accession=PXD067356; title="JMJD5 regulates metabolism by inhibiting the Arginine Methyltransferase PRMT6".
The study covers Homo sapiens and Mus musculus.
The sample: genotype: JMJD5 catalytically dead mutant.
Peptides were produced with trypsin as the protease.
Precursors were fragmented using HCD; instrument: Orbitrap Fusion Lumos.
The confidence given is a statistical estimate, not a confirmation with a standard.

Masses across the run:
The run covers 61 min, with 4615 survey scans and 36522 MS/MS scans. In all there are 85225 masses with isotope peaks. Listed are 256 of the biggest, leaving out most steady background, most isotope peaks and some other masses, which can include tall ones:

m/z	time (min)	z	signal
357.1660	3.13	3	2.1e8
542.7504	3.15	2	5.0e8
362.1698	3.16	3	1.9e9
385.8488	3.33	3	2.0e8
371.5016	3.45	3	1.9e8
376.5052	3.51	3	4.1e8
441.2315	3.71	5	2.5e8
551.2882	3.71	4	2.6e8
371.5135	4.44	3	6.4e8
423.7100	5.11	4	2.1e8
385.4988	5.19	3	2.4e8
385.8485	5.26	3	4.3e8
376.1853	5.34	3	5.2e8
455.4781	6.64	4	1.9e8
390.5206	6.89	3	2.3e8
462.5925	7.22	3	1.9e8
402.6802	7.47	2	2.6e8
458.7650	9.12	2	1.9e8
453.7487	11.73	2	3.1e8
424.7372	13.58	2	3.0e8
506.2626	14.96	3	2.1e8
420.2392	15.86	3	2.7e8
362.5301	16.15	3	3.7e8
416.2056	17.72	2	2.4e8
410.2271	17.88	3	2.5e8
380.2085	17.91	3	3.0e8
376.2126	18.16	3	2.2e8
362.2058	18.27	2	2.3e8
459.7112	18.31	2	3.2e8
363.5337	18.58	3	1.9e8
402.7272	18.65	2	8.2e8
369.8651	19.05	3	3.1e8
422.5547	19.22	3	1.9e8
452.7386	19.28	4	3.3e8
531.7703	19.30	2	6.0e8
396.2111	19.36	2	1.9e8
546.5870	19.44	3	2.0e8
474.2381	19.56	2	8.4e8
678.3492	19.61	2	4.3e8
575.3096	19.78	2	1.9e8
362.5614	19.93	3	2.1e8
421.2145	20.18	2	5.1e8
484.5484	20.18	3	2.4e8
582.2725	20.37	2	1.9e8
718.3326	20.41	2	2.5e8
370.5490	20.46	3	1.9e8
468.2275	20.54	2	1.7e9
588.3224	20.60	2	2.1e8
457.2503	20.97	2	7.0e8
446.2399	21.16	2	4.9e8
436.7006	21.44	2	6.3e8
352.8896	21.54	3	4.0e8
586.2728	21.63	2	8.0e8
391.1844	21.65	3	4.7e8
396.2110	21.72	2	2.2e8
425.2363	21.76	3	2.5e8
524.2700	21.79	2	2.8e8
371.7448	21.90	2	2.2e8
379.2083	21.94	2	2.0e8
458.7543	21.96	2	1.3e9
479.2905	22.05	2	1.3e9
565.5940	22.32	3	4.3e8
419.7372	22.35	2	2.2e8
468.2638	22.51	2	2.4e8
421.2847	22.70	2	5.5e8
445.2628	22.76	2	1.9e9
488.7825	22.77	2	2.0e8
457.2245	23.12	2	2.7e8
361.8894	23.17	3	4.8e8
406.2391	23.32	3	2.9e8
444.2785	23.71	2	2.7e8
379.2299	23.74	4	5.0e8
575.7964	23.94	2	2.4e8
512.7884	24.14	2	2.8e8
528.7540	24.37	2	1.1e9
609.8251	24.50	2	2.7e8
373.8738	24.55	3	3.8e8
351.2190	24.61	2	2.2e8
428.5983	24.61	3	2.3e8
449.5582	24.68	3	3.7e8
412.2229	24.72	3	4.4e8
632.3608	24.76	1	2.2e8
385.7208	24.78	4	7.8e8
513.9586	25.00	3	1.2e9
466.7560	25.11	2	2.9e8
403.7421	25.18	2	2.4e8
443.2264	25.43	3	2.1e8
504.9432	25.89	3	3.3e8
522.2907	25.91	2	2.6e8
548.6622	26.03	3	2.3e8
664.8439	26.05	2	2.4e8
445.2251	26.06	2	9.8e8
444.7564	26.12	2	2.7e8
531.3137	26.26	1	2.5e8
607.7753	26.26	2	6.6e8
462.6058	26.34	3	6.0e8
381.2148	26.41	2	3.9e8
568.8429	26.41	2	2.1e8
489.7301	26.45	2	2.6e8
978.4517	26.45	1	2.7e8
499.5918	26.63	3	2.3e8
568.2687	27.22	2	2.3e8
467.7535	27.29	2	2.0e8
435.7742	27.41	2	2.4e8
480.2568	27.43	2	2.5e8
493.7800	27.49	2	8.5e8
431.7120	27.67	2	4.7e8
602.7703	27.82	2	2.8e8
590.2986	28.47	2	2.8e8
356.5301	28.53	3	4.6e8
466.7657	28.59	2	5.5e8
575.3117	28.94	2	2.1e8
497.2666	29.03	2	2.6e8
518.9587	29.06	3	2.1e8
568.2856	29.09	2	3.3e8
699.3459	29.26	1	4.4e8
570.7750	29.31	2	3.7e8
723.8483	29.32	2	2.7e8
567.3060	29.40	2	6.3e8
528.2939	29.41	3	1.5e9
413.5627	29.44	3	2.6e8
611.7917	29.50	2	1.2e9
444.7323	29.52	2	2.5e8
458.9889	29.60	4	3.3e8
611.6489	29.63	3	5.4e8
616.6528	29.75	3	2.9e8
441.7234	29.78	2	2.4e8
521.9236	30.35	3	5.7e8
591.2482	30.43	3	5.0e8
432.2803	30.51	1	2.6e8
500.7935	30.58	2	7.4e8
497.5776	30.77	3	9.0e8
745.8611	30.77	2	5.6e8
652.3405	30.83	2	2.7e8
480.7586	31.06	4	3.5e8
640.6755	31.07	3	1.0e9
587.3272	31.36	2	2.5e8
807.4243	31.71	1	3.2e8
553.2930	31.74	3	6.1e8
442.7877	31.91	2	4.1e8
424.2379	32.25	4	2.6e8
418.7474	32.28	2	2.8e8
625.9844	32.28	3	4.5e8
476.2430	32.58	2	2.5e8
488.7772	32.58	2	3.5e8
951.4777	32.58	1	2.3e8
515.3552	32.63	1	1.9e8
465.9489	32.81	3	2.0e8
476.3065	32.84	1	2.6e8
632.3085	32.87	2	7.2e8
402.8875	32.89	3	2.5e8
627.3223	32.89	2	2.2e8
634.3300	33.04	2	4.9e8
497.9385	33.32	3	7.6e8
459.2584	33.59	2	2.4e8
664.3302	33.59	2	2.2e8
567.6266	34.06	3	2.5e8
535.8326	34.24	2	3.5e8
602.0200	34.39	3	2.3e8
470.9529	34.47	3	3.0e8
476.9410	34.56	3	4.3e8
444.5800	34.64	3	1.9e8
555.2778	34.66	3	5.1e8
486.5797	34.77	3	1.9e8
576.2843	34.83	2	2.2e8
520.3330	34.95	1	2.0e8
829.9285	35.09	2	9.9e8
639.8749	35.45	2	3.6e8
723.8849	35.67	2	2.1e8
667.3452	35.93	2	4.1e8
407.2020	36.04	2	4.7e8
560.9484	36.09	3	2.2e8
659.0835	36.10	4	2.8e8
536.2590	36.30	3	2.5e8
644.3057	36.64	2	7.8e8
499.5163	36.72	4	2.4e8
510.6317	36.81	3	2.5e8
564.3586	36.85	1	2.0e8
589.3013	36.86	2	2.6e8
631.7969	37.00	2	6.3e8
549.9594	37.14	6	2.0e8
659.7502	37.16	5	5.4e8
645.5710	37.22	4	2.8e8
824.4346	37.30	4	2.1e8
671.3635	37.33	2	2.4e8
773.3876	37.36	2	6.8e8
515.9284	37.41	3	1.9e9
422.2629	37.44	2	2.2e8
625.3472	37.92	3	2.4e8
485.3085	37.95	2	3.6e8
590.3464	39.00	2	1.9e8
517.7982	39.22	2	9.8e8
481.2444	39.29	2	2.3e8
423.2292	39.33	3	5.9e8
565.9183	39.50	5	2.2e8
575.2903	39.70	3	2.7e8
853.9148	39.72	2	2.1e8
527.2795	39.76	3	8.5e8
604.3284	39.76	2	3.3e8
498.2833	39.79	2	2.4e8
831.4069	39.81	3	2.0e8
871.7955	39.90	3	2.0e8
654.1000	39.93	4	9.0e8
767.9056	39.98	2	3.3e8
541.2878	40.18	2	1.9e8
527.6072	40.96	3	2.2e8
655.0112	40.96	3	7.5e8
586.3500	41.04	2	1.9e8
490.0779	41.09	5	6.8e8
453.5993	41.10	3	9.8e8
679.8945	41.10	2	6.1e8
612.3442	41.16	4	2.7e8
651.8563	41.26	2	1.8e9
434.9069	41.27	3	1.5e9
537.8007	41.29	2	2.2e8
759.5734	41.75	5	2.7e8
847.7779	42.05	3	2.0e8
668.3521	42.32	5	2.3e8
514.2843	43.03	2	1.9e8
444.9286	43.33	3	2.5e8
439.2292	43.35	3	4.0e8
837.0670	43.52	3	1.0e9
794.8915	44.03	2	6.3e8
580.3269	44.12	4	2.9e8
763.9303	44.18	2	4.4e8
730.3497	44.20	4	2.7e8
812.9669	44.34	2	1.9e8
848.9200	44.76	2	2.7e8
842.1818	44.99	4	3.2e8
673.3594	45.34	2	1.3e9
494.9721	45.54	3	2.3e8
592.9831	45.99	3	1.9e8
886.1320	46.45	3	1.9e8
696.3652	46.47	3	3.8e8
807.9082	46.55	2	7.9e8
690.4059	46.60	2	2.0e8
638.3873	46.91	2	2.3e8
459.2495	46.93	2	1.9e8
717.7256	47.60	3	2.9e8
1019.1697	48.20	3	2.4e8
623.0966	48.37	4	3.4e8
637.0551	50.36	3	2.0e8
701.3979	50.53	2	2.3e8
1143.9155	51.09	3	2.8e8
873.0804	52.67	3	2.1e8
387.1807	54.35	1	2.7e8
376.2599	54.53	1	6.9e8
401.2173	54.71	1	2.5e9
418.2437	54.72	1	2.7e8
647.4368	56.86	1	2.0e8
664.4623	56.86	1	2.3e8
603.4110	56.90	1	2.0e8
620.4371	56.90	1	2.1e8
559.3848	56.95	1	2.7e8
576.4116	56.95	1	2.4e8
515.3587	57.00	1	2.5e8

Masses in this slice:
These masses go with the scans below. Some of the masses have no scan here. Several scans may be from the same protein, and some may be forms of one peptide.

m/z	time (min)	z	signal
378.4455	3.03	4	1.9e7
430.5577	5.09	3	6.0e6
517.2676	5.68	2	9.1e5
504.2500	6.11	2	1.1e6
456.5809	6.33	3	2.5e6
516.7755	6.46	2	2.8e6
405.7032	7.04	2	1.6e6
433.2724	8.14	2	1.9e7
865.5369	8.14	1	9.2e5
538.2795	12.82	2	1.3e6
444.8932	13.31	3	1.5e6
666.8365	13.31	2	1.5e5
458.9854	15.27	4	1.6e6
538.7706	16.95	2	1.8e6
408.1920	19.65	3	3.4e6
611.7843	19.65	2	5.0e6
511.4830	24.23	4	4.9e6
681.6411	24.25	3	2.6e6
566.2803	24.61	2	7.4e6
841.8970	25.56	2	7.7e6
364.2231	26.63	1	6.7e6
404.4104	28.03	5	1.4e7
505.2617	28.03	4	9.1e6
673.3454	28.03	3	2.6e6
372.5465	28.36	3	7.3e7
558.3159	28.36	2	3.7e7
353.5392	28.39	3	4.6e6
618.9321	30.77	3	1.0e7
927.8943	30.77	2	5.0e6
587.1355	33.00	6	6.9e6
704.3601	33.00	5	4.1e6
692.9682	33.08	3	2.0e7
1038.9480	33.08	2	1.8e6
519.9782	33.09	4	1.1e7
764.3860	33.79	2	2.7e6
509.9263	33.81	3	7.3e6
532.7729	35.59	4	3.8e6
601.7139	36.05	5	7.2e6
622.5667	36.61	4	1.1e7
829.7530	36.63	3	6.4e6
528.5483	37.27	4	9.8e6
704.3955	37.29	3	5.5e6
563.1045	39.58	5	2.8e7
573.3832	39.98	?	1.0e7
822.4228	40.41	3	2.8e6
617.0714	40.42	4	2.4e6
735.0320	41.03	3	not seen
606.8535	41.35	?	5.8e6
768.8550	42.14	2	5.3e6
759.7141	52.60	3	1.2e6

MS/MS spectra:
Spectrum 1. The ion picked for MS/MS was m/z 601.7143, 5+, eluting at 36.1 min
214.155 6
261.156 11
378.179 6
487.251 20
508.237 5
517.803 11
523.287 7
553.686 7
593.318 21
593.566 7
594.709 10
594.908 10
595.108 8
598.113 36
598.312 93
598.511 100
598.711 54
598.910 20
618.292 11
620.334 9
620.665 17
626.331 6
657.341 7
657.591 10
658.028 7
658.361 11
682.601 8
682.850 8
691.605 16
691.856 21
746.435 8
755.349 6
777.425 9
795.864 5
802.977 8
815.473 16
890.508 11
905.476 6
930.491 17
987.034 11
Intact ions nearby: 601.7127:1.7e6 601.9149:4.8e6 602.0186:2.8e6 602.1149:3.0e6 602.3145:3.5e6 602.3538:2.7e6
Annotation: a2 214.155 | y2 261.156 | y6(2+) 378.179 | y4 487.251 | y8(2+) 508.237 | p-H2O(5+) 598.113 | p-NH3(5+) 598.312 | p-NH3(5+)+i 598.511 | p-NH3(5+)+2i 598.711 | p-NH3(5+)+3i 598.910 | y5 618.292 | y6 755.349 | b16-NH3(2+) 930.491 | b17-NH3(2+) 987.034
Putative peptide: QLHSETQRLIRESALNLPYHMPENK [0.90]

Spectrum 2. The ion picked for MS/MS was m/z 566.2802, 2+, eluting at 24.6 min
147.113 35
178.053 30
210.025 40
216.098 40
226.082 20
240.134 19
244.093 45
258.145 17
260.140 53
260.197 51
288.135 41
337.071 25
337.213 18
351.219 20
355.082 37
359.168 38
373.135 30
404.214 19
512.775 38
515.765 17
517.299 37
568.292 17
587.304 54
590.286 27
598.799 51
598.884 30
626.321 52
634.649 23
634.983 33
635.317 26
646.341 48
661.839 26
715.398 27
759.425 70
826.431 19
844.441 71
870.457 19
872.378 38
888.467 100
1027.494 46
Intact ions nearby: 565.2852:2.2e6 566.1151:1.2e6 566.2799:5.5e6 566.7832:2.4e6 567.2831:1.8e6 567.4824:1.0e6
Annotation: y1 147.113 | a2 216.098 | b2-H2O 226.082 | b2 244.093 | y2-H2O 258.145 | b3 373.135 | y3 404.214 | y4 517.299 | y5 646.341 | y6 759.425 | y7-H2O 870.457 | y7 888.467
Putative peptide: NEELEIQEK [0.99]

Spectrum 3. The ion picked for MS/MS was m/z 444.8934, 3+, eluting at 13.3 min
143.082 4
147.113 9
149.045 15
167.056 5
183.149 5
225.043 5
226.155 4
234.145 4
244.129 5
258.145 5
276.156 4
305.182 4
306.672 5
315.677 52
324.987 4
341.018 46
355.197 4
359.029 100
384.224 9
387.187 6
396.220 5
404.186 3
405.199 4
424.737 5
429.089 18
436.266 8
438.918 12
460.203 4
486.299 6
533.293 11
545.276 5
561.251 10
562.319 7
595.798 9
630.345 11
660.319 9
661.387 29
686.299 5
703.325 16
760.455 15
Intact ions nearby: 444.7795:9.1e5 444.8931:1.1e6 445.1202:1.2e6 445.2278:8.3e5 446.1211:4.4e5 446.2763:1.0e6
Annotation: b1 143.082 | y1 147.113 | b2 244.129 | y2-H2O 258.145 | y2 276.156 | y5-H2O(2+) 306.672 | y5(2+) 315.677 | PKE internal 355.197 | y3-H2O 387.187 | y3 405.199 | b4 460.203 | y4 533.293 | y9(2+) 545.276 | y10(2+) 595.798 | y5 630.345 | b6-NH3 686.299 | b6 703.325
Putative peptide: (carb)-VTTDKDPKEEK [0.85]

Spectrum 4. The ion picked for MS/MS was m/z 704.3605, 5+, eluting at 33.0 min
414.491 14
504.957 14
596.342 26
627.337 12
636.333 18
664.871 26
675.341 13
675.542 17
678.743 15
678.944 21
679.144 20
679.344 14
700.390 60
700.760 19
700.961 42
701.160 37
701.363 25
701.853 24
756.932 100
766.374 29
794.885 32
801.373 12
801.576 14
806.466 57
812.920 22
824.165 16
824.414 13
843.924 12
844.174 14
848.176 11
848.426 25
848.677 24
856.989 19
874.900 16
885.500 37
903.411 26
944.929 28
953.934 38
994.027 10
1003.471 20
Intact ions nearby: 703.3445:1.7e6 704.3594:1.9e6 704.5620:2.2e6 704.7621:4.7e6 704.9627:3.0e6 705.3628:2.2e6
Annotation: y12(3+) 504.957 | y9(2+) 596.342 | b10(2+) 636.333 | y10(2+) 664.871 | y28(5+) 678.743 | y28(5+)+i 678.944 | y28(5+)+2i 679.144 | y28(5+)+3i 679.344 | y11(2+) 700.390 | p-H2O(5+) 700.760 | p-NH3(5+) 700.961 | p-NH3(5+)+i 701.160 | p-NH3(5+)+2i 701.363 | b11(2+) 701.853 | y12(2+) 756.932 | b12(2+) 766.374 | b13(2+) 794.885 | y13(2+) 806.466 | y14(2+) 856.989 | b14(2+) 874.900 | y15(2+) 885.500 | b15(2+) 903.411 | b16-H2O(2+) 944.929 | b16(2+) 953.934 | y17(2+) 994.027 | b17(2+) 1003.471
Putative peptide: KPPIQYVRC(cam)EMEGC(cam)GTVLAHPRYLQHHIK [0.90]

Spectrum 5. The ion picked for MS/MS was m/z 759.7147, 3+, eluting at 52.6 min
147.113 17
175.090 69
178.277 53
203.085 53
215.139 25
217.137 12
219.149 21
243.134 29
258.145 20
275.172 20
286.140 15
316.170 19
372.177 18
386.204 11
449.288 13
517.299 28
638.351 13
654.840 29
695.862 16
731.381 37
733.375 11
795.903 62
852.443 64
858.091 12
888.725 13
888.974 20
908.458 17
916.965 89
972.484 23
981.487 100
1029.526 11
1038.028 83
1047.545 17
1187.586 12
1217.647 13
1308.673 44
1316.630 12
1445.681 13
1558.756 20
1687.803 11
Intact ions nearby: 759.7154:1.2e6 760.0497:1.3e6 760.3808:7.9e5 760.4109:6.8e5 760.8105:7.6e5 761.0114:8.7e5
Annotation: y1 147.113 | a2 175.090 | b2 203.085 | TL internal 215.139 | LE internal 243.134 | y2-NH3 258.145 | y2 275.172 | b3 316.170 | LEE internal 372.177 | y3-H2O 386.204 | y4 517.299 | y11(2+) 638.351 | y12(2+) 695.862 | y13(2+) 731.381 | y6 733.375 | y14(2+) 795.903 | y15(2+) 852.443 | y16-NH3(2+) 908.458 | y16(2+) 916.965 | y17-H2O(2+) 972.484 | y17(2+) 981.487 | y18(2+) 1038.028
Putative peptide: AMLEELEADTARTLTDIEQK [0.99]

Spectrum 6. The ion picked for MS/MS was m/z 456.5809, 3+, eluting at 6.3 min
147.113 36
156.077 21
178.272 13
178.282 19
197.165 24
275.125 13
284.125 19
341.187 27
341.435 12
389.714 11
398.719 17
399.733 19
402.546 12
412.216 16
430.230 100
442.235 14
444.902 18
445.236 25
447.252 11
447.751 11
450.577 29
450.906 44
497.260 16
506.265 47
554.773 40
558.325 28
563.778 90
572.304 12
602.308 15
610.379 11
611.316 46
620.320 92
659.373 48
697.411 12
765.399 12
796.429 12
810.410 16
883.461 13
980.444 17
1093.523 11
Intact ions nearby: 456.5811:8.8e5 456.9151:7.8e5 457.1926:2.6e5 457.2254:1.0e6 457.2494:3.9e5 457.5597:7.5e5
Annotation: y1 147.113 | PGE internal 284.125 | y7-H2O(2+) 389.714 | y7(2+) 398.719 | y4-H2O 412.216 | y4 430.230 | y8(2+) 442.235 | p-H2O(3+) 450.577 | p-NH3(3+) 450.906 | y10-H2O(2+) 497.260 | y10(2+) 506.265 | y11-H2O(2+) 554.773 | y5 558.325 | y11(2+) 563.778 | b6 572.304 | b12-H2O(2+) 602.308 | b12(2+) 611.316 | y12(2+) 620.320 | y6 659.373 | y7 796.429 | b8 810.410 | y8 883.461
Putative peptide: KLDGASHTKPGEK [0.99]

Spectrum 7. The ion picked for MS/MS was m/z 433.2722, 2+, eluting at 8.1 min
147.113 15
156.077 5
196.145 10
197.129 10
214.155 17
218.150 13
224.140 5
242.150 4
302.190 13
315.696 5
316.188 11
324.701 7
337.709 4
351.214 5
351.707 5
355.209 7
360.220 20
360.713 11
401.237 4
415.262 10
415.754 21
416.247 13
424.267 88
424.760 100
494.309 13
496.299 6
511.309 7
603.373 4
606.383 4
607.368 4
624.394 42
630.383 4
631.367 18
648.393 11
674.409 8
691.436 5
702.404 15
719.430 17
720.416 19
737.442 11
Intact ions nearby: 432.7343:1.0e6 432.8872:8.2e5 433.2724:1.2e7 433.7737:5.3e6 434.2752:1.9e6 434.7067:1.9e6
Annotation: y1 147.113 | a2 214.155 | y2 218.150 | b2-H2O 224.140 | b2 242.150 | b5-H2O(2+) 315.696 | b5-NH3(2+) 316.188 | b5(2+) 324.701 | b6-H2O(2+) 351.214 | b6-NH3(2+) 351.707 | y3 355.209 | b6(2+) 360.220 | p-H2O(2+) 424.267 | p-NH3(2+) 424.760 | b4-NH3 494.309 | y4 511.309 | y5-NH3 607.368 | y5 624.394 | b5-H2O 630.383 | b5-NH3 631.367 | b5 648.393 | a6 691.436 | b6-NH3 702.404 | b6 719.430
Putative peptide: QLLRHAK [0.99]

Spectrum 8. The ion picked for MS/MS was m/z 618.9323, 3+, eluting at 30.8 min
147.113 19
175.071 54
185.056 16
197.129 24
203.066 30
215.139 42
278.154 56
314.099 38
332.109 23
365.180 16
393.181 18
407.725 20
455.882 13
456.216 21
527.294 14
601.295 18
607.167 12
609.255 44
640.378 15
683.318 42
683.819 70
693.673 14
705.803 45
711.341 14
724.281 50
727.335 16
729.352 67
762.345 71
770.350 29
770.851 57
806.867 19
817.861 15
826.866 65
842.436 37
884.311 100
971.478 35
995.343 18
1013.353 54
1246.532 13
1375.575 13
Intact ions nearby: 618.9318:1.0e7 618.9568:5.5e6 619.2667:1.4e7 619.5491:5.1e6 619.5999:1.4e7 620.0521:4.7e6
Annotation: y1 147.113 | a2 175.071 | b2-H2O 185.056 | b2 203.066 | y2 278.154 | b3-H2O 314.099 | b3 332.109 | b6(2+) 365.180 | y3 393.181 | EIRQ internal 527.294 | b5 601.295 | y5 609.255 | y11(2+) 705.803 | b6-H2O 711.341 | y6 724.281 | b6 729.352 | y12(2+) 762.345 | y13-H2O(2+) 817.861 | y13(2+) 826.866 | b7 842.436 | y7 884.311 | b8 971.478 | y8-H2O 995.343 | y8 1013.353 | b10 1246.532
Putative peptide: DSEIRQIEC(cam)DSEDMK [0.99]

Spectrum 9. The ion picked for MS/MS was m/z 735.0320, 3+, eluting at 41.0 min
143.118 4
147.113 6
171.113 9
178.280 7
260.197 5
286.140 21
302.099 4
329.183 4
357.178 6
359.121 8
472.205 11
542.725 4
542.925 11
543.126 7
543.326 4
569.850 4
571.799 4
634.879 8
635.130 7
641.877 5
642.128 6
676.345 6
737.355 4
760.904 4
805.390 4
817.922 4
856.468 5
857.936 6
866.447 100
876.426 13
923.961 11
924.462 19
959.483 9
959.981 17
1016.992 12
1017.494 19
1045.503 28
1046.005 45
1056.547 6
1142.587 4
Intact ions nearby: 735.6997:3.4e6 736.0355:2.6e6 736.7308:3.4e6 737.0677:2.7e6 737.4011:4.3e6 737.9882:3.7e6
Annotation: a2 143.118 | y1 147.113 | b2 171.113 | y2 260.197 | b3 286.140 | DAD internal 302.099 | a4 329.183 | b4 357.178 | GDAD internal 359.121 | b5 472.205 | y5 676.345 | y12(2+) 760.904 | y6 805.390 | y13(2+) 817.922 | y14-NH3(2+) 857.936 | y14(2+) 866.447 | y7 876.426 | y15(2+) 923.961 | y15(2+)+i 924.462 | y16(2+) 959.483 | y16(2+)+i 959.981 | y17(2+) 1016.992 | y17(2+)+i 1017.494 | y18(2+) 1045.503 | y18(2+)+i 1046.005
Putative peptide: LGDADPNFDRLIAEC(cam)QQLK [0.99]

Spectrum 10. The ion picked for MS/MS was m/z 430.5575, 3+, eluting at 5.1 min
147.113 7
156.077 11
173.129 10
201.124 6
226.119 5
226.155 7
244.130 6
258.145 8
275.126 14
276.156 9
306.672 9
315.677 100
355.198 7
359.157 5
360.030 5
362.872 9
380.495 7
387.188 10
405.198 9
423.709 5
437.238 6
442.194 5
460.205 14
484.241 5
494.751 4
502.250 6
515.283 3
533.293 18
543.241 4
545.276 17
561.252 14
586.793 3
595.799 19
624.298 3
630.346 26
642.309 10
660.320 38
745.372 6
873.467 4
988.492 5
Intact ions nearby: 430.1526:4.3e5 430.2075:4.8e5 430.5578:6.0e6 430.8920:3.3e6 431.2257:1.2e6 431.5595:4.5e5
Against scan 3, this peptide measures about 43.01 Da lighter. Recurring here: that scan's y1, y2, y3, y4, y5, y5(2+), y9(2+) and y10(2+). Shifted by that mass: that scan's b2 to 201.124, b6 to 660.320.
Annotation: y1 147.113 | a2 173.129 | b2 201.124 | PK internal 226.155 | DK internal 244.130 | y2-H2O 258.145 | y2 276.156 | y5-H2O(2+) 306.672 | y5(2+) 315.677 | PKE internal 355.198 | DKD internal 359.157 | y3-H2O 387.188 | y3 405.198 | y7(2+) 437.238 | TDKD internal 460.205 | PKEE internal 484.241 | y8(2+) 494.751 | y4-H2O 515.283 | y4 533.293 | y9(2+) 545.276 | y10-H2O(2+) 586.793 | y10(2+) 595.799 | y5 630.346 | b6-H2O 642.309 | b6 660.320 | y6 745.372 | y7 873.467 | y8 988.492
Putative peptide: VTTDKDPKEEK [0.99]

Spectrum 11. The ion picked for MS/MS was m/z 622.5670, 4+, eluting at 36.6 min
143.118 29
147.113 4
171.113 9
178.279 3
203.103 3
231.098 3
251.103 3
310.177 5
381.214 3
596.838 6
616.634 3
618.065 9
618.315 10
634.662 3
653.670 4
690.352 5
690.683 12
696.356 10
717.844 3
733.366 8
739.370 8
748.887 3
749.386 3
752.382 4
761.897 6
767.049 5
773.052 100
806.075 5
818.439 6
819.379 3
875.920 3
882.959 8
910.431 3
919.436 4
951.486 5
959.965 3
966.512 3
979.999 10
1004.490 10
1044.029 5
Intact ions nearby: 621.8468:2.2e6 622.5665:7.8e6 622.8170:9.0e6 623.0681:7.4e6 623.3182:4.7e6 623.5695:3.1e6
Annotation: a2 143.118 | y1 147.113 | b2 171.113 | TE-CO internal 203.103 | TE internal 231.098 | y2 310.177 | y3 381.214 | y10(2+) 596.838 | p-H2O(4+) 618.065 | p-NH3(4+) 618.315 | y16(3+) 634.662 | y17(3+) 653.670 | y18(3+) 696.356 | y19(3+) 739.370 | y13(2+) 761.897 | y20(3+) 773.052 | y21(3+) 806.075 | y14(2+) 818.439 | y15(2+) 882.959 | y16(2+) 951.486 | y17(2+) 979.999 | b18(2+) 1004.490 | y18(2+) 1044.029
Putative peptide: AVTEQGHELSNEERNLLSVAYK [0.99]

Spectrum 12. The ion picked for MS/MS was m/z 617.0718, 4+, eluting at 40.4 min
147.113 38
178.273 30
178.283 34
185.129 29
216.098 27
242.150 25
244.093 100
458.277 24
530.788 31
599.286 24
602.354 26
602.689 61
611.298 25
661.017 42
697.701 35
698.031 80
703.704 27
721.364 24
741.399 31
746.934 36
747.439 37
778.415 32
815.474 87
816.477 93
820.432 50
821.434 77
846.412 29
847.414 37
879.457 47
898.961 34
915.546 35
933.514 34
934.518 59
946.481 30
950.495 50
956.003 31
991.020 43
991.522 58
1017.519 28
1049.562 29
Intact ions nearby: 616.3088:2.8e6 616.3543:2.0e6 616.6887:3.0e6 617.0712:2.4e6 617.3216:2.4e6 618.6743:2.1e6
Annotation: y1 147.113 | a2 216.098 | b2 244.093 | y8(2+) 458.277 | y17(3+) 661.017 | y18(3+) 703.704 | y19(3+) 741.399 | y15(2+) 898.961 | y8 915.546 | y17(2+) 991.020 | y17(2+)+i 991.522
Putative peptide: DQLQALQDSEREHTEALQLLK [0.90]

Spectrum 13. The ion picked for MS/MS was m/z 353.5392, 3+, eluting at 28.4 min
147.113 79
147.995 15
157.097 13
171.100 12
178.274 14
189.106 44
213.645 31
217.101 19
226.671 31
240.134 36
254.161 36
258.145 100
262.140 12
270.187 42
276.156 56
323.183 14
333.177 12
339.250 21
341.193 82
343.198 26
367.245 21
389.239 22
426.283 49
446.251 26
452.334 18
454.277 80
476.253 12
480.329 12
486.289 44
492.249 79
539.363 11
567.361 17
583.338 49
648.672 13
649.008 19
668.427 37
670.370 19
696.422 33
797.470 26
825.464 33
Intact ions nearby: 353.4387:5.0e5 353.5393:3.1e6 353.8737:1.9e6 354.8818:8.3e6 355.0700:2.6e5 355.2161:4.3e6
Annotation: y1 147.113 | a2 157.097 | b3(2+) 171.100 | LC-CO internal 189.106 | LC internal 217.101 | PR internal 254.161 | y2-H2O 258.145 | y2 276.156 | b3-H2O 323.183 | b3 341.193 | PRL internal 367.245 | y3 389.239 | a4 426.283 | b4 454.277 | PRLL internal 480.329 | y8(2+) 486.289 | y4 492.249 | a5 539.363 | b5 567.361 | PRLLC internal 583.338 | b6 670.370 | PRLLCI internal 696.422
Putative peptide: SPRLLCIEK [0.99]

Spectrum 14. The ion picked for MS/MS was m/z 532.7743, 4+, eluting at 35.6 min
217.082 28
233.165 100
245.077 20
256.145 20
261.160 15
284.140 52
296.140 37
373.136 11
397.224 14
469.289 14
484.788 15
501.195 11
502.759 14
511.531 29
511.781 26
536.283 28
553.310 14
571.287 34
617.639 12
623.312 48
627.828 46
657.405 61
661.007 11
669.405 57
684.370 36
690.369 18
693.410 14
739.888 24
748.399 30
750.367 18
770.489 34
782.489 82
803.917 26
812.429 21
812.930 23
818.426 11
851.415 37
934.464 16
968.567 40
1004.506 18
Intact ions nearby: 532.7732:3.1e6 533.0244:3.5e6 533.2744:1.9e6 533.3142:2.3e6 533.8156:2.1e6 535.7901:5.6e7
Annotation: DE-CO internal 217.082 | a2 233.165 | DE internal 245.077 | b2 261.160 | DEQ internal 373.136 | DEQQ internal 501.195 | y7(2+) 502.759 | y4-NH3 536.283 | y4 553.310 | y8(2+) 571.287 | y14(3+) 623.312 | y9(2+) 627.828 | y15(3+) 661.007 | y10(2+) 684.370 | y5 690.369 | y11-NH3(2+) 739.888 | y11(2+) 748.399 | y12-NH3(2+) 803.917 | y12(2+) 812.429 | y12(2+)+i 812.930 | y6 818.426 | y14(2+) 934.464 | y7 1004.506
Putative peptide: FIDEQQILHWQHYSRK [0.99]

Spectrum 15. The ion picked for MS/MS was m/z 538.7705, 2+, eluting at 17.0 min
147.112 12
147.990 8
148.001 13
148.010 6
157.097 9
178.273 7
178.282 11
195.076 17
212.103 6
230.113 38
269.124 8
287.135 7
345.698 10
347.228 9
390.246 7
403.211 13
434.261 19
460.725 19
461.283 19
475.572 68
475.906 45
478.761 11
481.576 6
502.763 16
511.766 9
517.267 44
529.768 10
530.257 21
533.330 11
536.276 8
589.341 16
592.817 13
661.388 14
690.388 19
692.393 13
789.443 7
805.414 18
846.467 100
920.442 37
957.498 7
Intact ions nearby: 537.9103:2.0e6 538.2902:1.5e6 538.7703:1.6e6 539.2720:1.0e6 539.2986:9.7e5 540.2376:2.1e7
Annotation: y1 147.112 | b1 157.097 | QAS-H2O internal 269.124 | QAS internal 287.135 | y6(2+) 345.698 | y3 390.246 | y7(2+) 403.211 | y8(2+) 460.725 | y4 461.283 | p-H2O(2+) 529.768 | p-NH3(2+) 530.257 | y5 589.341 | y6 690.388 | y7 805.414 | y8 920.442
Putative peptide: (carb)-LDDTQASRK [0.90]

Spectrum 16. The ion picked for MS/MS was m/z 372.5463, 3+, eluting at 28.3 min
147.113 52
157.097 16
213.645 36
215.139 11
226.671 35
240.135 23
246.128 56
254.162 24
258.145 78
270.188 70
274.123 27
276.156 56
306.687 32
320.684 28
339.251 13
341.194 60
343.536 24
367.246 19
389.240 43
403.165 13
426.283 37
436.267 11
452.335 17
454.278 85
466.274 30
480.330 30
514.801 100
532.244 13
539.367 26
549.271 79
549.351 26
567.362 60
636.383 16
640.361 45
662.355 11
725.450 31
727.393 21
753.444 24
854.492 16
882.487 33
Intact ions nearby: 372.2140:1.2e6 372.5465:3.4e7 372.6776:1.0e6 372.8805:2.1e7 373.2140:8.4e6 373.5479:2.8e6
Against scan 13, the neutral mass is about 57.02 Da heavier. The peaks in common include that scan's b3, b4, b5, y1, y2 and y3. Moved by the same mass, divided by the ion's charge: scan 13's b6 to 727.393, y4 to 549.271, y8(2+) to 514.801.
Annotation: y1 147.113 | a2 157.097 | LC(cam)-CO internal 246.128 | PR internal 254.162 | y2-H2O 258.145 | LC(cam) internal 274.123 | y2 276.156 | b3 341.194 | y8(3+) 343.536 | PRL internal 367.246 | y3 389.240 | C(cam)IE internal 403.165 | a4 426.283 | b4-H2O 436.267 | b4 454.278 | y7(2+) 466.274 | PRLL internal 480.330 | y8(2+) 514.801 | y4-NH3 532.244 | a5 539.367 | y4 549.271 | b5-H2O 549.351 | b5 567.362 | PRLLC(cam) internal 640.361 | y5 662.355 | b6 727.393 | PRLLC(cam)I internal 753.444
Putative peptide: SPRLLC(cam)IEK [0.99]

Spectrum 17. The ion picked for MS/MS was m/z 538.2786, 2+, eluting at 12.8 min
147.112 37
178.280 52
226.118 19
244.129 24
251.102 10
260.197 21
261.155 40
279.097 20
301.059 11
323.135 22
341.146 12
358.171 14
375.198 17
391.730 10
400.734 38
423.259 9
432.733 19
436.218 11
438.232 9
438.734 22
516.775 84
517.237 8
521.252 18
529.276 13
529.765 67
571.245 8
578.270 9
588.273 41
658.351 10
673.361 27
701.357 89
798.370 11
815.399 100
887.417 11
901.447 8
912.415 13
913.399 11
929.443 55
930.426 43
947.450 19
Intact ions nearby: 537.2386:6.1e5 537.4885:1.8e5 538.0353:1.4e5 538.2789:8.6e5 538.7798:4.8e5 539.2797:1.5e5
Annotation: y1 147.112 | y2-NH3 244.129 | y2 261.155 | y3-NH3 358.171 | y3 375.198 | b4 517.237 | p-H2O(2+) 529.276 | p-NH3(2+) 529.765 | b5-NH3 571.245 | b5 588.273 | a6 673.361 | b6 701.357 | b7-NH3 798.370 | b7 815.399 | a8 901.447 | b8-NH3 912.415 | b8 929.443
Putative peptide: (carb)-STREALNNK [0.75]

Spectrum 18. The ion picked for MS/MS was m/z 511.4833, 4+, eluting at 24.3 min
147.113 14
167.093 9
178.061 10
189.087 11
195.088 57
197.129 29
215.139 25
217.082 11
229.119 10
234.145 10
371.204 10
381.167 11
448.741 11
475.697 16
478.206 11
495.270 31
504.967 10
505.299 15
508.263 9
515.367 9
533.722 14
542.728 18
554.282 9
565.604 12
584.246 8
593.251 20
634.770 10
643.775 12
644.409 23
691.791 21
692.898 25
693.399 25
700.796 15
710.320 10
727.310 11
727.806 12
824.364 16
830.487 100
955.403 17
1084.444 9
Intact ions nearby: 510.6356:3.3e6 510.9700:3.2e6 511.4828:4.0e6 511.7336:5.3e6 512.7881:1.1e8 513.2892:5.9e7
Annotation: y1 147.113 | a2 215.139 | y2 234.145 | y3 371.204 | y8(2+) 478.206 | y4 508.263 | y9-H2O(2+) 533.722 | y9(2+) 542.728 | b5-H2O 554.282 | y10-H2O(2+) 584.246 | y10(2+) 593.251 | y11-H2O(2+) 634.770 | y11(2+) 643.775 | y12-H2O(2+) 691.791 | y12(2+) 700.796 | y6 710.320 | y13-H2O(2+) 727.310 | y13-NH3(2+) 727.806 | y7 824.364 | y8 955.403 | y9 1084.444
Putative peptide: EIIDTANTTEMNSDHHSK [0.99]

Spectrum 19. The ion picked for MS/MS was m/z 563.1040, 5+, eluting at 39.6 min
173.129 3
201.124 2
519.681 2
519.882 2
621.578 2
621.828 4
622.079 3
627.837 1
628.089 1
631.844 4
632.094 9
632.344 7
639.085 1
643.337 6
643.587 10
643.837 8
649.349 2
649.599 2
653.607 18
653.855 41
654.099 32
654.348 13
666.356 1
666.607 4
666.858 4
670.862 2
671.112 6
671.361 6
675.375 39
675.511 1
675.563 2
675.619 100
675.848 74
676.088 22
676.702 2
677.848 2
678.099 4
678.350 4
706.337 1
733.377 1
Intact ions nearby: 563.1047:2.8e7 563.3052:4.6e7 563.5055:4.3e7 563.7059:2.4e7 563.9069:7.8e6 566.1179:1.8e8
Annotation: no ion series assigned
Putative peptide: unassigned

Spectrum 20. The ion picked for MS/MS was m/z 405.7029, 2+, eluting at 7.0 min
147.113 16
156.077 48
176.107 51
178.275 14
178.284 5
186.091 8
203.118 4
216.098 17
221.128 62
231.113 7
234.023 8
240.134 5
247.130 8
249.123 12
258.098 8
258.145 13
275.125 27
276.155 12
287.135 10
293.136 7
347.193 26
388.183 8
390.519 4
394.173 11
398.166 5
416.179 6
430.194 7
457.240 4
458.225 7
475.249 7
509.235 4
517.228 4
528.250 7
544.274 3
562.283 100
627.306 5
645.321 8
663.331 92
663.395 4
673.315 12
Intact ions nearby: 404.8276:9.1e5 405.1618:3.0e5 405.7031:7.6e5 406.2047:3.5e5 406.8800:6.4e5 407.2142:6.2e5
Annotation: y1 147.113 | SQ internal 216.098 | a2 221.128 | b2-H2O 231.113 | b2 249.123 | y2-H2O 258.145 | y2 276.155 | SQA internal 287.135 | y3 347.193 | TSQA internal 388.183 | SQAE internal 416.179 | y4-H2O 457.240 | y4-NH3 458.225 | y4 475.249 | y5-H2O 544.274 | y5 562.283 | y6-H2O 645.321 | y6 663.331
Putative peptide: FTSQAEK [0.99]

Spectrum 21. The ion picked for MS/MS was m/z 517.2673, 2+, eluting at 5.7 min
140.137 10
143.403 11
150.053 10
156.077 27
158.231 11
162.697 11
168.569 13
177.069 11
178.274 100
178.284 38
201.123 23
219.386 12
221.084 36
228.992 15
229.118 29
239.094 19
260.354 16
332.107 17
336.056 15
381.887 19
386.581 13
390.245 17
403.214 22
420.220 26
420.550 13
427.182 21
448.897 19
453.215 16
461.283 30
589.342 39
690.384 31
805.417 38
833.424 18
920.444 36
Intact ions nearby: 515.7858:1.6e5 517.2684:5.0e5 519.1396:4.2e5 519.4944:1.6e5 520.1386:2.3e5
Against scan 15, this peptide measures about 43.01 Da lighter. Shared peaks include that scan's y3, y4, y5, y6, y7, y7(2+) and y8.
Annotation: a2 201.123 | b2 229.118 | DDT internal 332.107 | y3 390.245 | y7(2+) 403.214 | b4-H2O 427.182 | y4 461.283 | y5 589.342 | y6 690.384 | y7 805.417 | y8 920.444
Putative peptide: LDDTQASRK [0.99]

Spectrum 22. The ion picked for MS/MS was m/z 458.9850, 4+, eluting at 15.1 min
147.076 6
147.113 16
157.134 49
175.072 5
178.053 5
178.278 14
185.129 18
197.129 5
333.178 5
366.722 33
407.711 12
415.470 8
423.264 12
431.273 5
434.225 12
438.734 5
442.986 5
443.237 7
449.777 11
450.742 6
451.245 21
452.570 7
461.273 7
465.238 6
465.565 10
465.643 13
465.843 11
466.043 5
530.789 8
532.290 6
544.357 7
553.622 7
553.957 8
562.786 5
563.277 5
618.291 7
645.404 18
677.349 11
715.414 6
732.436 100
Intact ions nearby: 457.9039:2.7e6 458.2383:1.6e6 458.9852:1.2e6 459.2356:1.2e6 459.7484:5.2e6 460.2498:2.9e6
Annotation: a2 147.076 | y1 147.113 | b2 175.072 | y3 333.178 | y14(4+) 415.470 | y4 434.225 | p-CH4SO(4+) 442.986 | p-CH4SO(4+)+i 443.237 | y9-CH4SO(2+) 530.789 | y14(3+) 553.622 | y14(3+)+i 553.957 | y9(2+) 562.786
Putative peptide: SSHNLAVHRM(ox)IHTGEK [0.55]

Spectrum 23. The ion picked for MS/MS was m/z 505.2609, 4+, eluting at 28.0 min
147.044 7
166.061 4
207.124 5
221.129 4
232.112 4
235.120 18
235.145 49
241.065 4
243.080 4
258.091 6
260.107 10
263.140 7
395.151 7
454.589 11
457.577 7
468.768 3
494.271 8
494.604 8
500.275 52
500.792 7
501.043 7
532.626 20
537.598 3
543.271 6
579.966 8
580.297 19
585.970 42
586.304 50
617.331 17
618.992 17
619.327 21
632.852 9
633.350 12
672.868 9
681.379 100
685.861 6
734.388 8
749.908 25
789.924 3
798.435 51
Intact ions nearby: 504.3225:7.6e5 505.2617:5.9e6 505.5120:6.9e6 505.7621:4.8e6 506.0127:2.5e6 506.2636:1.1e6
Annotation: PH-CO internal 207.124 | VC(cam)-CO internal 232.112 | PH internal 235.120 | a2 235.145 | C(cam)P internal 258.091 | VC(cam) internal 260.107 | b2 263.140 | C(cam)PH internal 395.151 | y11(3+) 454.589 | y12(3+) 500.275 | y13(3+) 532.626 | y14(3+) 585.970 | y14(3+)+i 586.304 | y15(3+) 618.992 | y15(3+)+i 619.327 | y10(2+) 632.852 | y10(2+)+i 633.350 | y11-NH3(2+) 672.868 | y11(2+) 681.379 | y12(2+) 749.908 | y13-NH3(2+) 789.924 | y13(2+) 798.435
Putative peptide: YVC(cam)PHPSC(cam)GRLFRLQK [0.90]

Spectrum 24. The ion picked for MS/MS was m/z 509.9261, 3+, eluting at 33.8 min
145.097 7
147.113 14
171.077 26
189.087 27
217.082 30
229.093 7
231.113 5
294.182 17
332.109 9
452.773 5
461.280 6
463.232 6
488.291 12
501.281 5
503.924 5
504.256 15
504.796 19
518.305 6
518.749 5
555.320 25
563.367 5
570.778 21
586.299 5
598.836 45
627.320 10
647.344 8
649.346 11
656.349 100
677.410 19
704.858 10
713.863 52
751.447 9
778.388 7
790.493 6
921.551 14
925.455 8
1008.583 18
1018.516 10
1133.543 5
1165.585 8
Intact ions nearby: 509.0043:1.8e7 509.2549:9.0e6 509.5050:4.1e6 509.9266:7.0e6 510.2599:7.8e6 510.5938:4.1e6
Annotation: y1 147.113 | a2 189.087 | b2 217.082 | y2 294.182 | b3 332.109 | y8(2+) 461.280 | p-H2O(3+) 503.924 | p-NH3(3+) 504.256 | y9(2+) 504.796 | y10(2+) 555.320 | y11(2+) 598.836 | y12-H2O(2+) 647.344 | y12(2+) 656.349 | y13-H2O(2+) 704.858 | y13(2+) 713.863 | y6 751.447 | y8 921.551 | y9 1008.583
Putative peptide: TDDSTSGLTRSIFK [0.99]
Looks chimeric with: QFLSQFEMQSRK/3 at m/z 510.26, with y4 518.305 | y5 649.346 | y6 778.388 | y7 925.455

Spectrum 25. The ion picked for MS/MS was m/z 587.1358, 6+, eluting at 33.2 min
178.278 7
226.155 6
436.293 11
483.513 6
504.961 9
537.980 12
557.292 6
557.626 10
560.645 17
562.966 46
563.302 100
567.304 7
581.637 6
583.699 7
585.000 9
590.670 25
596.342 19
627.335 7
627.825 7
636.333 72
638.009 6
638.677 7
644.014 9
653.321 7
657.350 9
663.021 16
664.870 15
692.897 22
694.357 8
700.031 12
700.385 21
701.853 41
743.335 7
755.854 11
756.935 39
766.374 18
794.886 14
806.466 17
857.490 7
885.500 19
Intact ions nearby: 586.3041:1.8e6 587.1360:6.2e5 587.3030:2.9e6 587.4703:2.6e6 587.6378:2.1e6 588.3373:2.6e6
The same neutral mass as scan 4, at another charge and at about the same time. The peaks in common include that scan's b13(2+), y9(2+), y10(2+), y11(2+), y12(2+), y12(3+), y13(2+) and y15(2+).
Annotation: b2 226.155 | b4 436.293 | y12(3+) 504.961 | y13(3+) 537.980 | b9-NH3(2+) 563.302 | y15(3+) 590.670 | y9(2+) 596.342 | b10-NH3(2+) 627.825 | b10(2+) 636.333 | y16(3+) 644.014 | y17(3+) 663.021 | y10(2+) 664.870 | y11(2+) 700.385 | b11(2+) 701.853 | y12(2+) 756.935 | b12(2+) 766.374 | b13(2+) 794.886 | y13(2+) 806.466 | y15(2+) 885.500
Putative peptide: KPPIQYVRC(cam)EMEGC(cam)GTVLAHPRYLQHHIK [0.90]

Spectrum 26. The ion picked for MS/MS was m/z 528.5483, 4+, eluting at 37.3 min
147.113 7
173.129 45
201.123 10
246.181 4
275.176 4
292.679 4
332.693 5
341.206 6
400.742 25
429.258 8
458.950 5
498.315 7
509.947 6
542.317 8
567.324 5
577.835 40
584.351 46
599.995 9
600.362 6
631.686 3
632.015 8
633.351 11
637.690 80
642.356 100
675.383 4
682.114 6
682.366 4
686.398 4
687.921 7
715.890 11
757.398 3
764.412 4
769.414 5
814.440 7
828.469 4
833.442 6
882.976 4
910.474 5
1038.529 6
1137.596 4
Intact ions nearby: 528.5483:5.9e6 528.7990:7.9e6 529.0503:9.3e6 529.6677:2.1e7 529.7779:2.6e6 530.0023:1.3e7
Annotation: y1 147.113 | a2 173.129 | b2 201.123 | y2 246.181 | b5(2+) 292.679 | b6-NH3(2+) 332.693 | b6(2+) 341.206 | y14(3+) 509.947 | y10(2+) 542.317 | b5-NH3 567.324 | y11(2+) 577.835 | b5 584.351 | y16(3+) 599.995 | y12-H2O(2+) 633.351 | y17(3+) 637.690 | y12(2+) 642.356 | y18(3+) 675.383 | y13(2+) 715.890 | y14(2+) 764.412 | y8 814.440 | b7 828.469
Putative peptide: SLLRNPFEAIRPGSAQQVK [0.99]

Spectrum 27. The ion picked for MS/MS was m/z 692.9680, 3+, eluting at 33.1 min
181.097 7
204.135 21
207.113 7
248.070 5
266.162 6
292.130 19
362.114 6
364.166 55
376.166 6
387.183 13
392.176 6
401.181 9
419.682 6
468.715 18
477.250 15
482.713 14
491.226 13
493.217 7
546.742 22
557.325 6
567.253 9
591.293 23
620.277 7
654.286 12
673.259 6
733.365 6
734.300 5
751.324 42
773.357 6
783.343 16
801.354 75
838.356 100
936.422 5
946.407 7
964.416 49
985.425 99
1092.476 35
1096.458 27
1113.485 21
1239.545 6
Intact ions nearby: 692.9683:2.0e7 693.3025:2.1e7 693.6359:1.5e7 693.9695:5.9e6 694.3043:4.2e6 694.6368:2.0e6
Annotation: y2 204.135 | SC(cam) internal 248.070 | b2 266.162 | YQ internal 292.130 | SC(cam)N internal 362.114 | y3 364.166 | y6(2+) 376.166 | b7-H2O(2+) 392.176 | b7(2+) 401.181 | y7(2+) 419.682 | y4 477.250 | b8(2+) 482.713 | y8(2+) 493.217 | b9(2+) 546.742 | b5 567.253 | y5 591.293 | b10(2+) 620.277 | b6 654.286 | y6-NH3 734.300 | y6 751.324 | a7 773.357 | b7-H2O 783.343 | b7 801.354 | y7 838.356 | a8 936.422 | b8-H2O 946.407 | b8 964.416 | y8 985.425 | b9 1092.476 | y9-NH3 1096.458 | y9 1113.485 | b10 1239.545
Putative peptide: KHDADSFYQFSC(cam)NIC(cam)GK [0.99]

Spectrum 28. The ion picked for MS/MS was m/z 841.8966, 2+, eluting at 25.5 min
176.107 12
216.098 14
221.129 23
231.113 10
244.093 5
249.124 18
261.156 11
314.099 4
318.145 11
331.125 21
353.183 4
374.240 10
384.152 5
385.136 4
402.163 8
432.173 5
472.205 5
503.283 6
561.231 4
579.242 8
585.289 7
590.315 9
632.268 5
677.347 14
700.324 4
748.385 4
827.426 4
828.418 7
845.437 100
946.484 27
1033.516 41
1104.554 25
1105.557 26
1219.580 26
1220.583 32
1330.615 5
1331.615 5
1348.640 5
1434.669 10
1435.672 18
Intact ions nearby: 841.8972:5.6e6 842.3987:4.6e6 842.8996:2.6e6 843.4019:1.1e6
Annotation: SQ internal 216.098 | a2 221.129 | b2-H2O 231.113 | QD internal 244.093 | b2 249.124 | y2 261.156 | b3-H2O 318.145 | SQD internal 331.125 | y3 374.240 | SQDA internal 402.163 | TSQD internal 432.173 | PASSE internal 472.205 | y4 503.283 | b5-H2O 561.231 | b5 579.242 | PASSEL internal 585.289 | y5 590.315 | b6-H2O 632.268 | y6 677.347 | y7 748.385 | y8-H2O 827.426 | y8-NH3 828.418 | y8 845.437 | y9 946.484 | y10 1033.516 | y11 1104.554 | y11+i 1105.557 | y12 1219.580 | y12+i 1220.583 | y13-NH3 1330.615 | y13-NH3+i 1331.615 | y14 1434.669 | y14+i 1435.672
Putative peptide: FTSQDASTPASSELNK [0.99]

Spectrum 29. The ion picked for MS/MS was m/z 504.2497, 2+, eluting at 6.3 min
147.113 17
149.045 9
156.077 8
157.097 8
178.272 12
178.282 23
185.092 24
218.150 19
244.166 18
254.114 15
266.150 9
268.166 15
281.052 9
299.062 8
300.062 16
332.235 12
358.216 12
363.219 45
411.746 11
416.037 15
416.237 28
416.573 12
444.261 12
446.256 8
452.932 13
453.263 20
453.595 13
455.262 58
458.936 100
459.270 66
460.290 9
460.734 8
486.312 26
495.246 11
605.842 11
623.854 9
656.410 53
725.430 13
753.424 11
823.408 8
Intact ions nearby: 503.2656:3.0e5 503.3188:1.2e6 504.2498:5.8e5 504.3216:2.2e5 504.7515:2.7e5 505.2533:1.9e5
Annotation: y1 147.113 | a2 157.097 | b2 185.092 | b3-H3PO4 254.114 | y7-H3PO4(2+) 363.219 | y8-H3PO4(2+) 411.746 | p-H3PO4(2+) 455.262 | y4 460.290 | y8(2+) 460.734 | p-H2O(2+) 495.246 | y6 656.410 | y7-H3PO4 725.430 | y7 823.408
Putative peptide: SPS(ph)PVQGKK [0.99]

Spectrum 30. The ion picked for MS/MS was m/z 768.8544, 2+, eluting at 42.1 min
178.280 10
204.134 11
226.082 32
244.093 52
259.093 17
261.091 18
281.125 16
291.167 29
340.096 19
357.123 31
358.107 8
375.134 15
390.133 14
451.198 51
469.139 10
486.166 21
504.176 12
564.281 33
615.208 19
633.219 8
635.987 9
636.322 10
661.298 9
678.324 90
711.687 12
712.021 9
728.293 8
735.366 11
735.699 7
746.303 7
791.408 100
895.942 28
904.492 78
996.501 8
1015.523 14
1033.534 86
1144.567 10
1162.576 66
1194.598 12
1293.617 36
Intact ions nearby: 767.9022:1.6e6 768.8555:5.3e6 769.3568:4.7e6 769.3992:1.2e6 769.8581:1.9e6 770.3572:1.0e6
Annotation: y2 204.134 | b2-H2O 226.082 | b2 244.093 | EE internal 259.093 | ME internal 261.091 | y3 291.167 | b3-H2O 357.123 | b3-NH3 358.107 | b3 375.134 | MEE internal 390.133 | y4 451.198 | b4-H2O 486.166 | b4 504.176 | y5 564.281 | b5-H2O 615.208 | b5 633.219 | y6-NH3 661.298 | y6 678.324 | b6-H2O 728.293 | b6 746.303 | y7 791.408 | y8 904.492 | y9-H2O 1015.523 | y9 1033.534 | y10-H2O 1144.567 | y10 1162.576 | y11 1293.617
Putative peptide: ENMEELLNLC(cam)SGK [0.99]

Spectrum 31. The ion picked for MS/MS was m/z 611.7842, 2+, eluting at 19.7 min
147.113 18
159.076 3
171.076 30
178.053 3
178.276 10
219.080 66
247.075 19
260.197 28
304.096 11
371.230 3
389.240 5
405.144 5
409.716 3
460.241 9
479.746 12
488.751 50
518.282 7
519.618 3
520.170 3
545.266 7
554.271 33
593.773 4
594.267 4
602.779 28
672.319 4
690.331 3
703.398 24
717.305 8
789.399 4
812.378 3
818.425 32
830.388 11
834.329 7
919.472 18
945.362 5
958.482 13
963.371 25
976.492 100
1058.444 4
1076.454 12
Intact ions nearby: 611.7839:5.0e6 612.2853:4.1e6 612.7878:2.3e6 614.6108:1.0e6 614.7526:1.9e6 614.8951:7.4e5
Annotation: y1 147.113 | GT internal 159.076 | a2 219.080 | b2 247.075 | y2 260.197 | b3 304.096 | y3-H2O 371.230 | y3 389.240 | b4 405.144 | y7(2+) 409.716 | y8(2+) 460.241 | y9-H2O(2+) 479.746 | y9(2+) 488.751 | y4 518.282 | b5 520.170 | y10-H2O(2+) 545.266 | y10(2+) 554.271 | p-H2O(2+) 602.779 | y6 703.398 | y7 818.425 | b8 834.329 | y8 919.472 | b9-H2O 945.362 | y9-H2O 958.482 | b9 963.371 | y9 976.492 | b10-H2O 1058.444 | b10 1076.454
Putative peptide: DMGTDGKEELK [0.99]

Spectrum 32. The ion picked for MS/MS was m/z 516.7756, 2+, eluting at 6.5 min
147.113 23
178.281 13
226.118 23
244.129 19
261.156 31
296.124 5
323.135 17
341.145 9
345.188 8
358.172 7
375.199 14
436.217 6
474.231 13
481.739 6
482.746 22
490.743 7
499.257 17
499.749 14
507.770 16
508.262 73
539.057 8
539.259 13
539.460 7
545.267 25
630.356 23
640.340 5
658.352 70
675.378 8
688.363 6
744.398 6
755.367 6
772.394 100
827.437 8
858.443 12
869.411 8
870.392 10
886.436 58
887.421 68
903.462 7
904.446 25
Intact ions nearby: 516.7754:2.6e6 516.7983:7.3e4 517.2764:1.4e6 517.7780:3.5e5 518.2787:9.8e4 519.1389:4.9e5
Annotation: y1 147.113 | y2-NH3 244.129 | y2 261.156 | b3 345.188 | y3-NH3 358.172 | y3 375.199 | b4 474.231 | p-H2O(2+) 507.770 | p-NH3(2+) 508.262 | b5 545.267 | a6 630.356 | b6-H2O 640.340 | b6 658.352 | y6 688.363 | a7 744.398 | b7-NH3 755.367 | b7 772.394 | y7-NH3 827.437 | a8 858.443 | b8-NH3 869.411 | b8 886.436
Putative peptide: STREALNNK [0.99]

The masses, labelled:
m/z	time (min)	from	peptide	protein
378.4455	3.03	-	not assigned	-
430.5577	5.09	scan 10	VTTDKDPKEEK	ZFP91
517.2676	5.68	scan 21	LDDTQASRK	THOC1
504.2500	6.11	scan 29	SPS(ph)PVQGKK	ZFP91
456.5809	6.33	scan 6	KLDGASHTKPGEK	CLSPN
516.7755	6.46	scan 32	STREALNNK	THOC1
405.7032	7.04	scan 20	FTSQAEK	CLSPN
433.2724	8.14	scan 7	QLLRHAK	ZFP91
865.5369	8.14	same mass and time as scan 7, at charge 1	QLLRHAK	ZFP91
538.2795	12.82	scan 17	(carb)-STREALNNK (uncertain)	THOC1, if the peptide is right
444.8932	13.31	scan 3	(carb)-VTTDKDPKEEK	ZFP91
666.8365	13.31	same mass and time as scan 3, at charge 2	(carb)-VTTDKDPKEEK	ZFP91
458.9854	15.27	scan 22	SSHNLAVHRM(ox)IHTGEK (uncertain)	ZFP91, if the peptide is right
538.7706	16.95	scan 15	(carb)-LDDTQASRK	THOC1
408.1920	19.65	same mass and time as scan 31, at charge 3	DMGTDGKEELK	CLSPN
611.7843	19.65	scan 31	DMGTDGKEELK	CLSPN
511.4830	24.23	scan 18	EIIDTANTTEMNSDHHSK	CLSPN
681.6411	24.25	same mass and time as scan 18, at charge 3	EIIDTANTTEMNSDHHSK	CLSPN
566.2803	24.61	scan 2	NEELEIQEK	CLSPN
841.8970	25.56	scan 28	FTSQDASTPASSELNK	CLSPN
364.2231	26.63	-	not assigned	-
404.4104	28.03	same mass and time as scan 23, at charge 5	YVC(cam)PHPSC(cam)GRLFRLQK	ZFP91
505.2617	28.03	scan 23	YVC(cam)PHPSC(cam)GRLFRLQK	ZFP91
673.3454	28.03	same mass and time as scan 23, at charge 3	YVC(cam)PHPSC(cam)GRLFRLQK	ZFP91
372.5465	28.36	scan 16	SPRLLC(cam)IEK	ZFP91
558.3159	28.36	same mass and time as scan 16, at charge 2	SPRLLC(cam)IEK	ZFP91
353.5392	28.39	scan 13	SPRLLCIEK	ZFP91
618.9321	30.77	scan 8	DSEIRQIEC(cam)DSEDMK	THOC1
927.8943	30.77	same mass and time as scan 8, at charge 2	DSEIRQIEC(cam)DSEDMK	THOC1
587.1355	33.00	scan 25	KPPIQYVRC(cam)EMEGC(cam)GTVLAHPRYLQHHIK	ZFP91
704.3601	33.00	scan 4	KPPIQYVRC(cam)EMEGC(cam)GTVLAHPRYLQHHIK	ZFP91
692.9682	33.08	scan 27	KHDADSFYQFSC(cam)NIC(cam)GK	ZFP91
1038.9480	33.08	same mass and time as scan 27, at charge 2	KHDADSFYQFSC(cam)NIC(cam)GK	ZFP91
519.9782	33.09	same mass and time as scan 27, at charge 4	KHDADSFYQFSC(cam)NIC(cam)GK	ZFP91
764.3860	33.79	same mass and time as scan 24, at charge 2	TDDSTSGLTRSIFK	CLSPN
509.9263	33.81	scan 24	TDDSTSGLTRSIFK	CLSPN
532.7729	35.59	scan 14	FIDEQQILHWQHYSRK	MED31
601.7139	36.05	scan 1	QLHSETQRLIRESALNLPYHMPENK	CLSPN
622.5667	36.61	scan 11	AVTEQGHELSNEERNLLSVAYK	YWHAB
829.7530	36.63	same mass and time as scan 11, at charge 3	AVTEQGHELSNEERNLLSVAYK	YWHAB
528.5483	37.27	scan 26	SLLRNPFEAIRPGSAQQVK	CLSPN
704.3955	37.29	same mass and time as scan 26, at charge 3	SLLRNPFEAIRPGSAQQVK	CLSPN
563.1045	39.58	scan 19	not assigned	-
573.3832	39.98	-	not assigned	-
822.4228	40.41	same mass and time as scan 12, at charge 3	DQLQALQDSEREHTEALQLLK	TRIM62
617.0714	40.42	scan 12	DQLQALQDSEREHTEALQLLK	TRIM62
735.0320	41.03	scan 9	LGDADPNFDRLIAEC(cam)QQLK	SIK3
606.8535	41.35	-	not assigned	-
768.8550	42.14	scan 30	ENMEELLNLC(cam)SGK	CLSPN
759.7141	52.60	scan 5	AMLEELEADTARTLTDIEQK	TRIM62

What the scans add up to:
- Scans 1, 2, 6, 18, 20, 24, 26, 28, 30 and 31: 10 peptides of Claspin (CLSPN, Q9HAW4). These scans cover residues 288-312, 346-363, 404-412, 559-569, 581-593, 919-925, 935-963, 1233-1251 and 1322-1335 of its 1339 residues.
- Scans 3, 4, 7, 10, 13, 16, 23, 25, 27 and 29: 7 peptides of E3 ubiquitin-protein ligase ZFP91 (ZFP91, Q96JP5). These scans cover residues 101-129, 305-333, 342-364 and 421-437 of its 570 residues. Scan 22 may belong here too.
- Scans 5 and 12: 2 peptides of E3 ubiquitin-protein ligase TRIM62 (TRIM62, Q9BVG3). These scans cover residues 141-161 and 195-214 of its 475 residues.
- Scans 8, 15, 21 and 32: 3 peptides of THO complex subunit 1 (THOC1, Q96FV9). These scans cover residues 20-28, 276-284 and 596-610 of its 657 residues. Scan 17 may belong here too.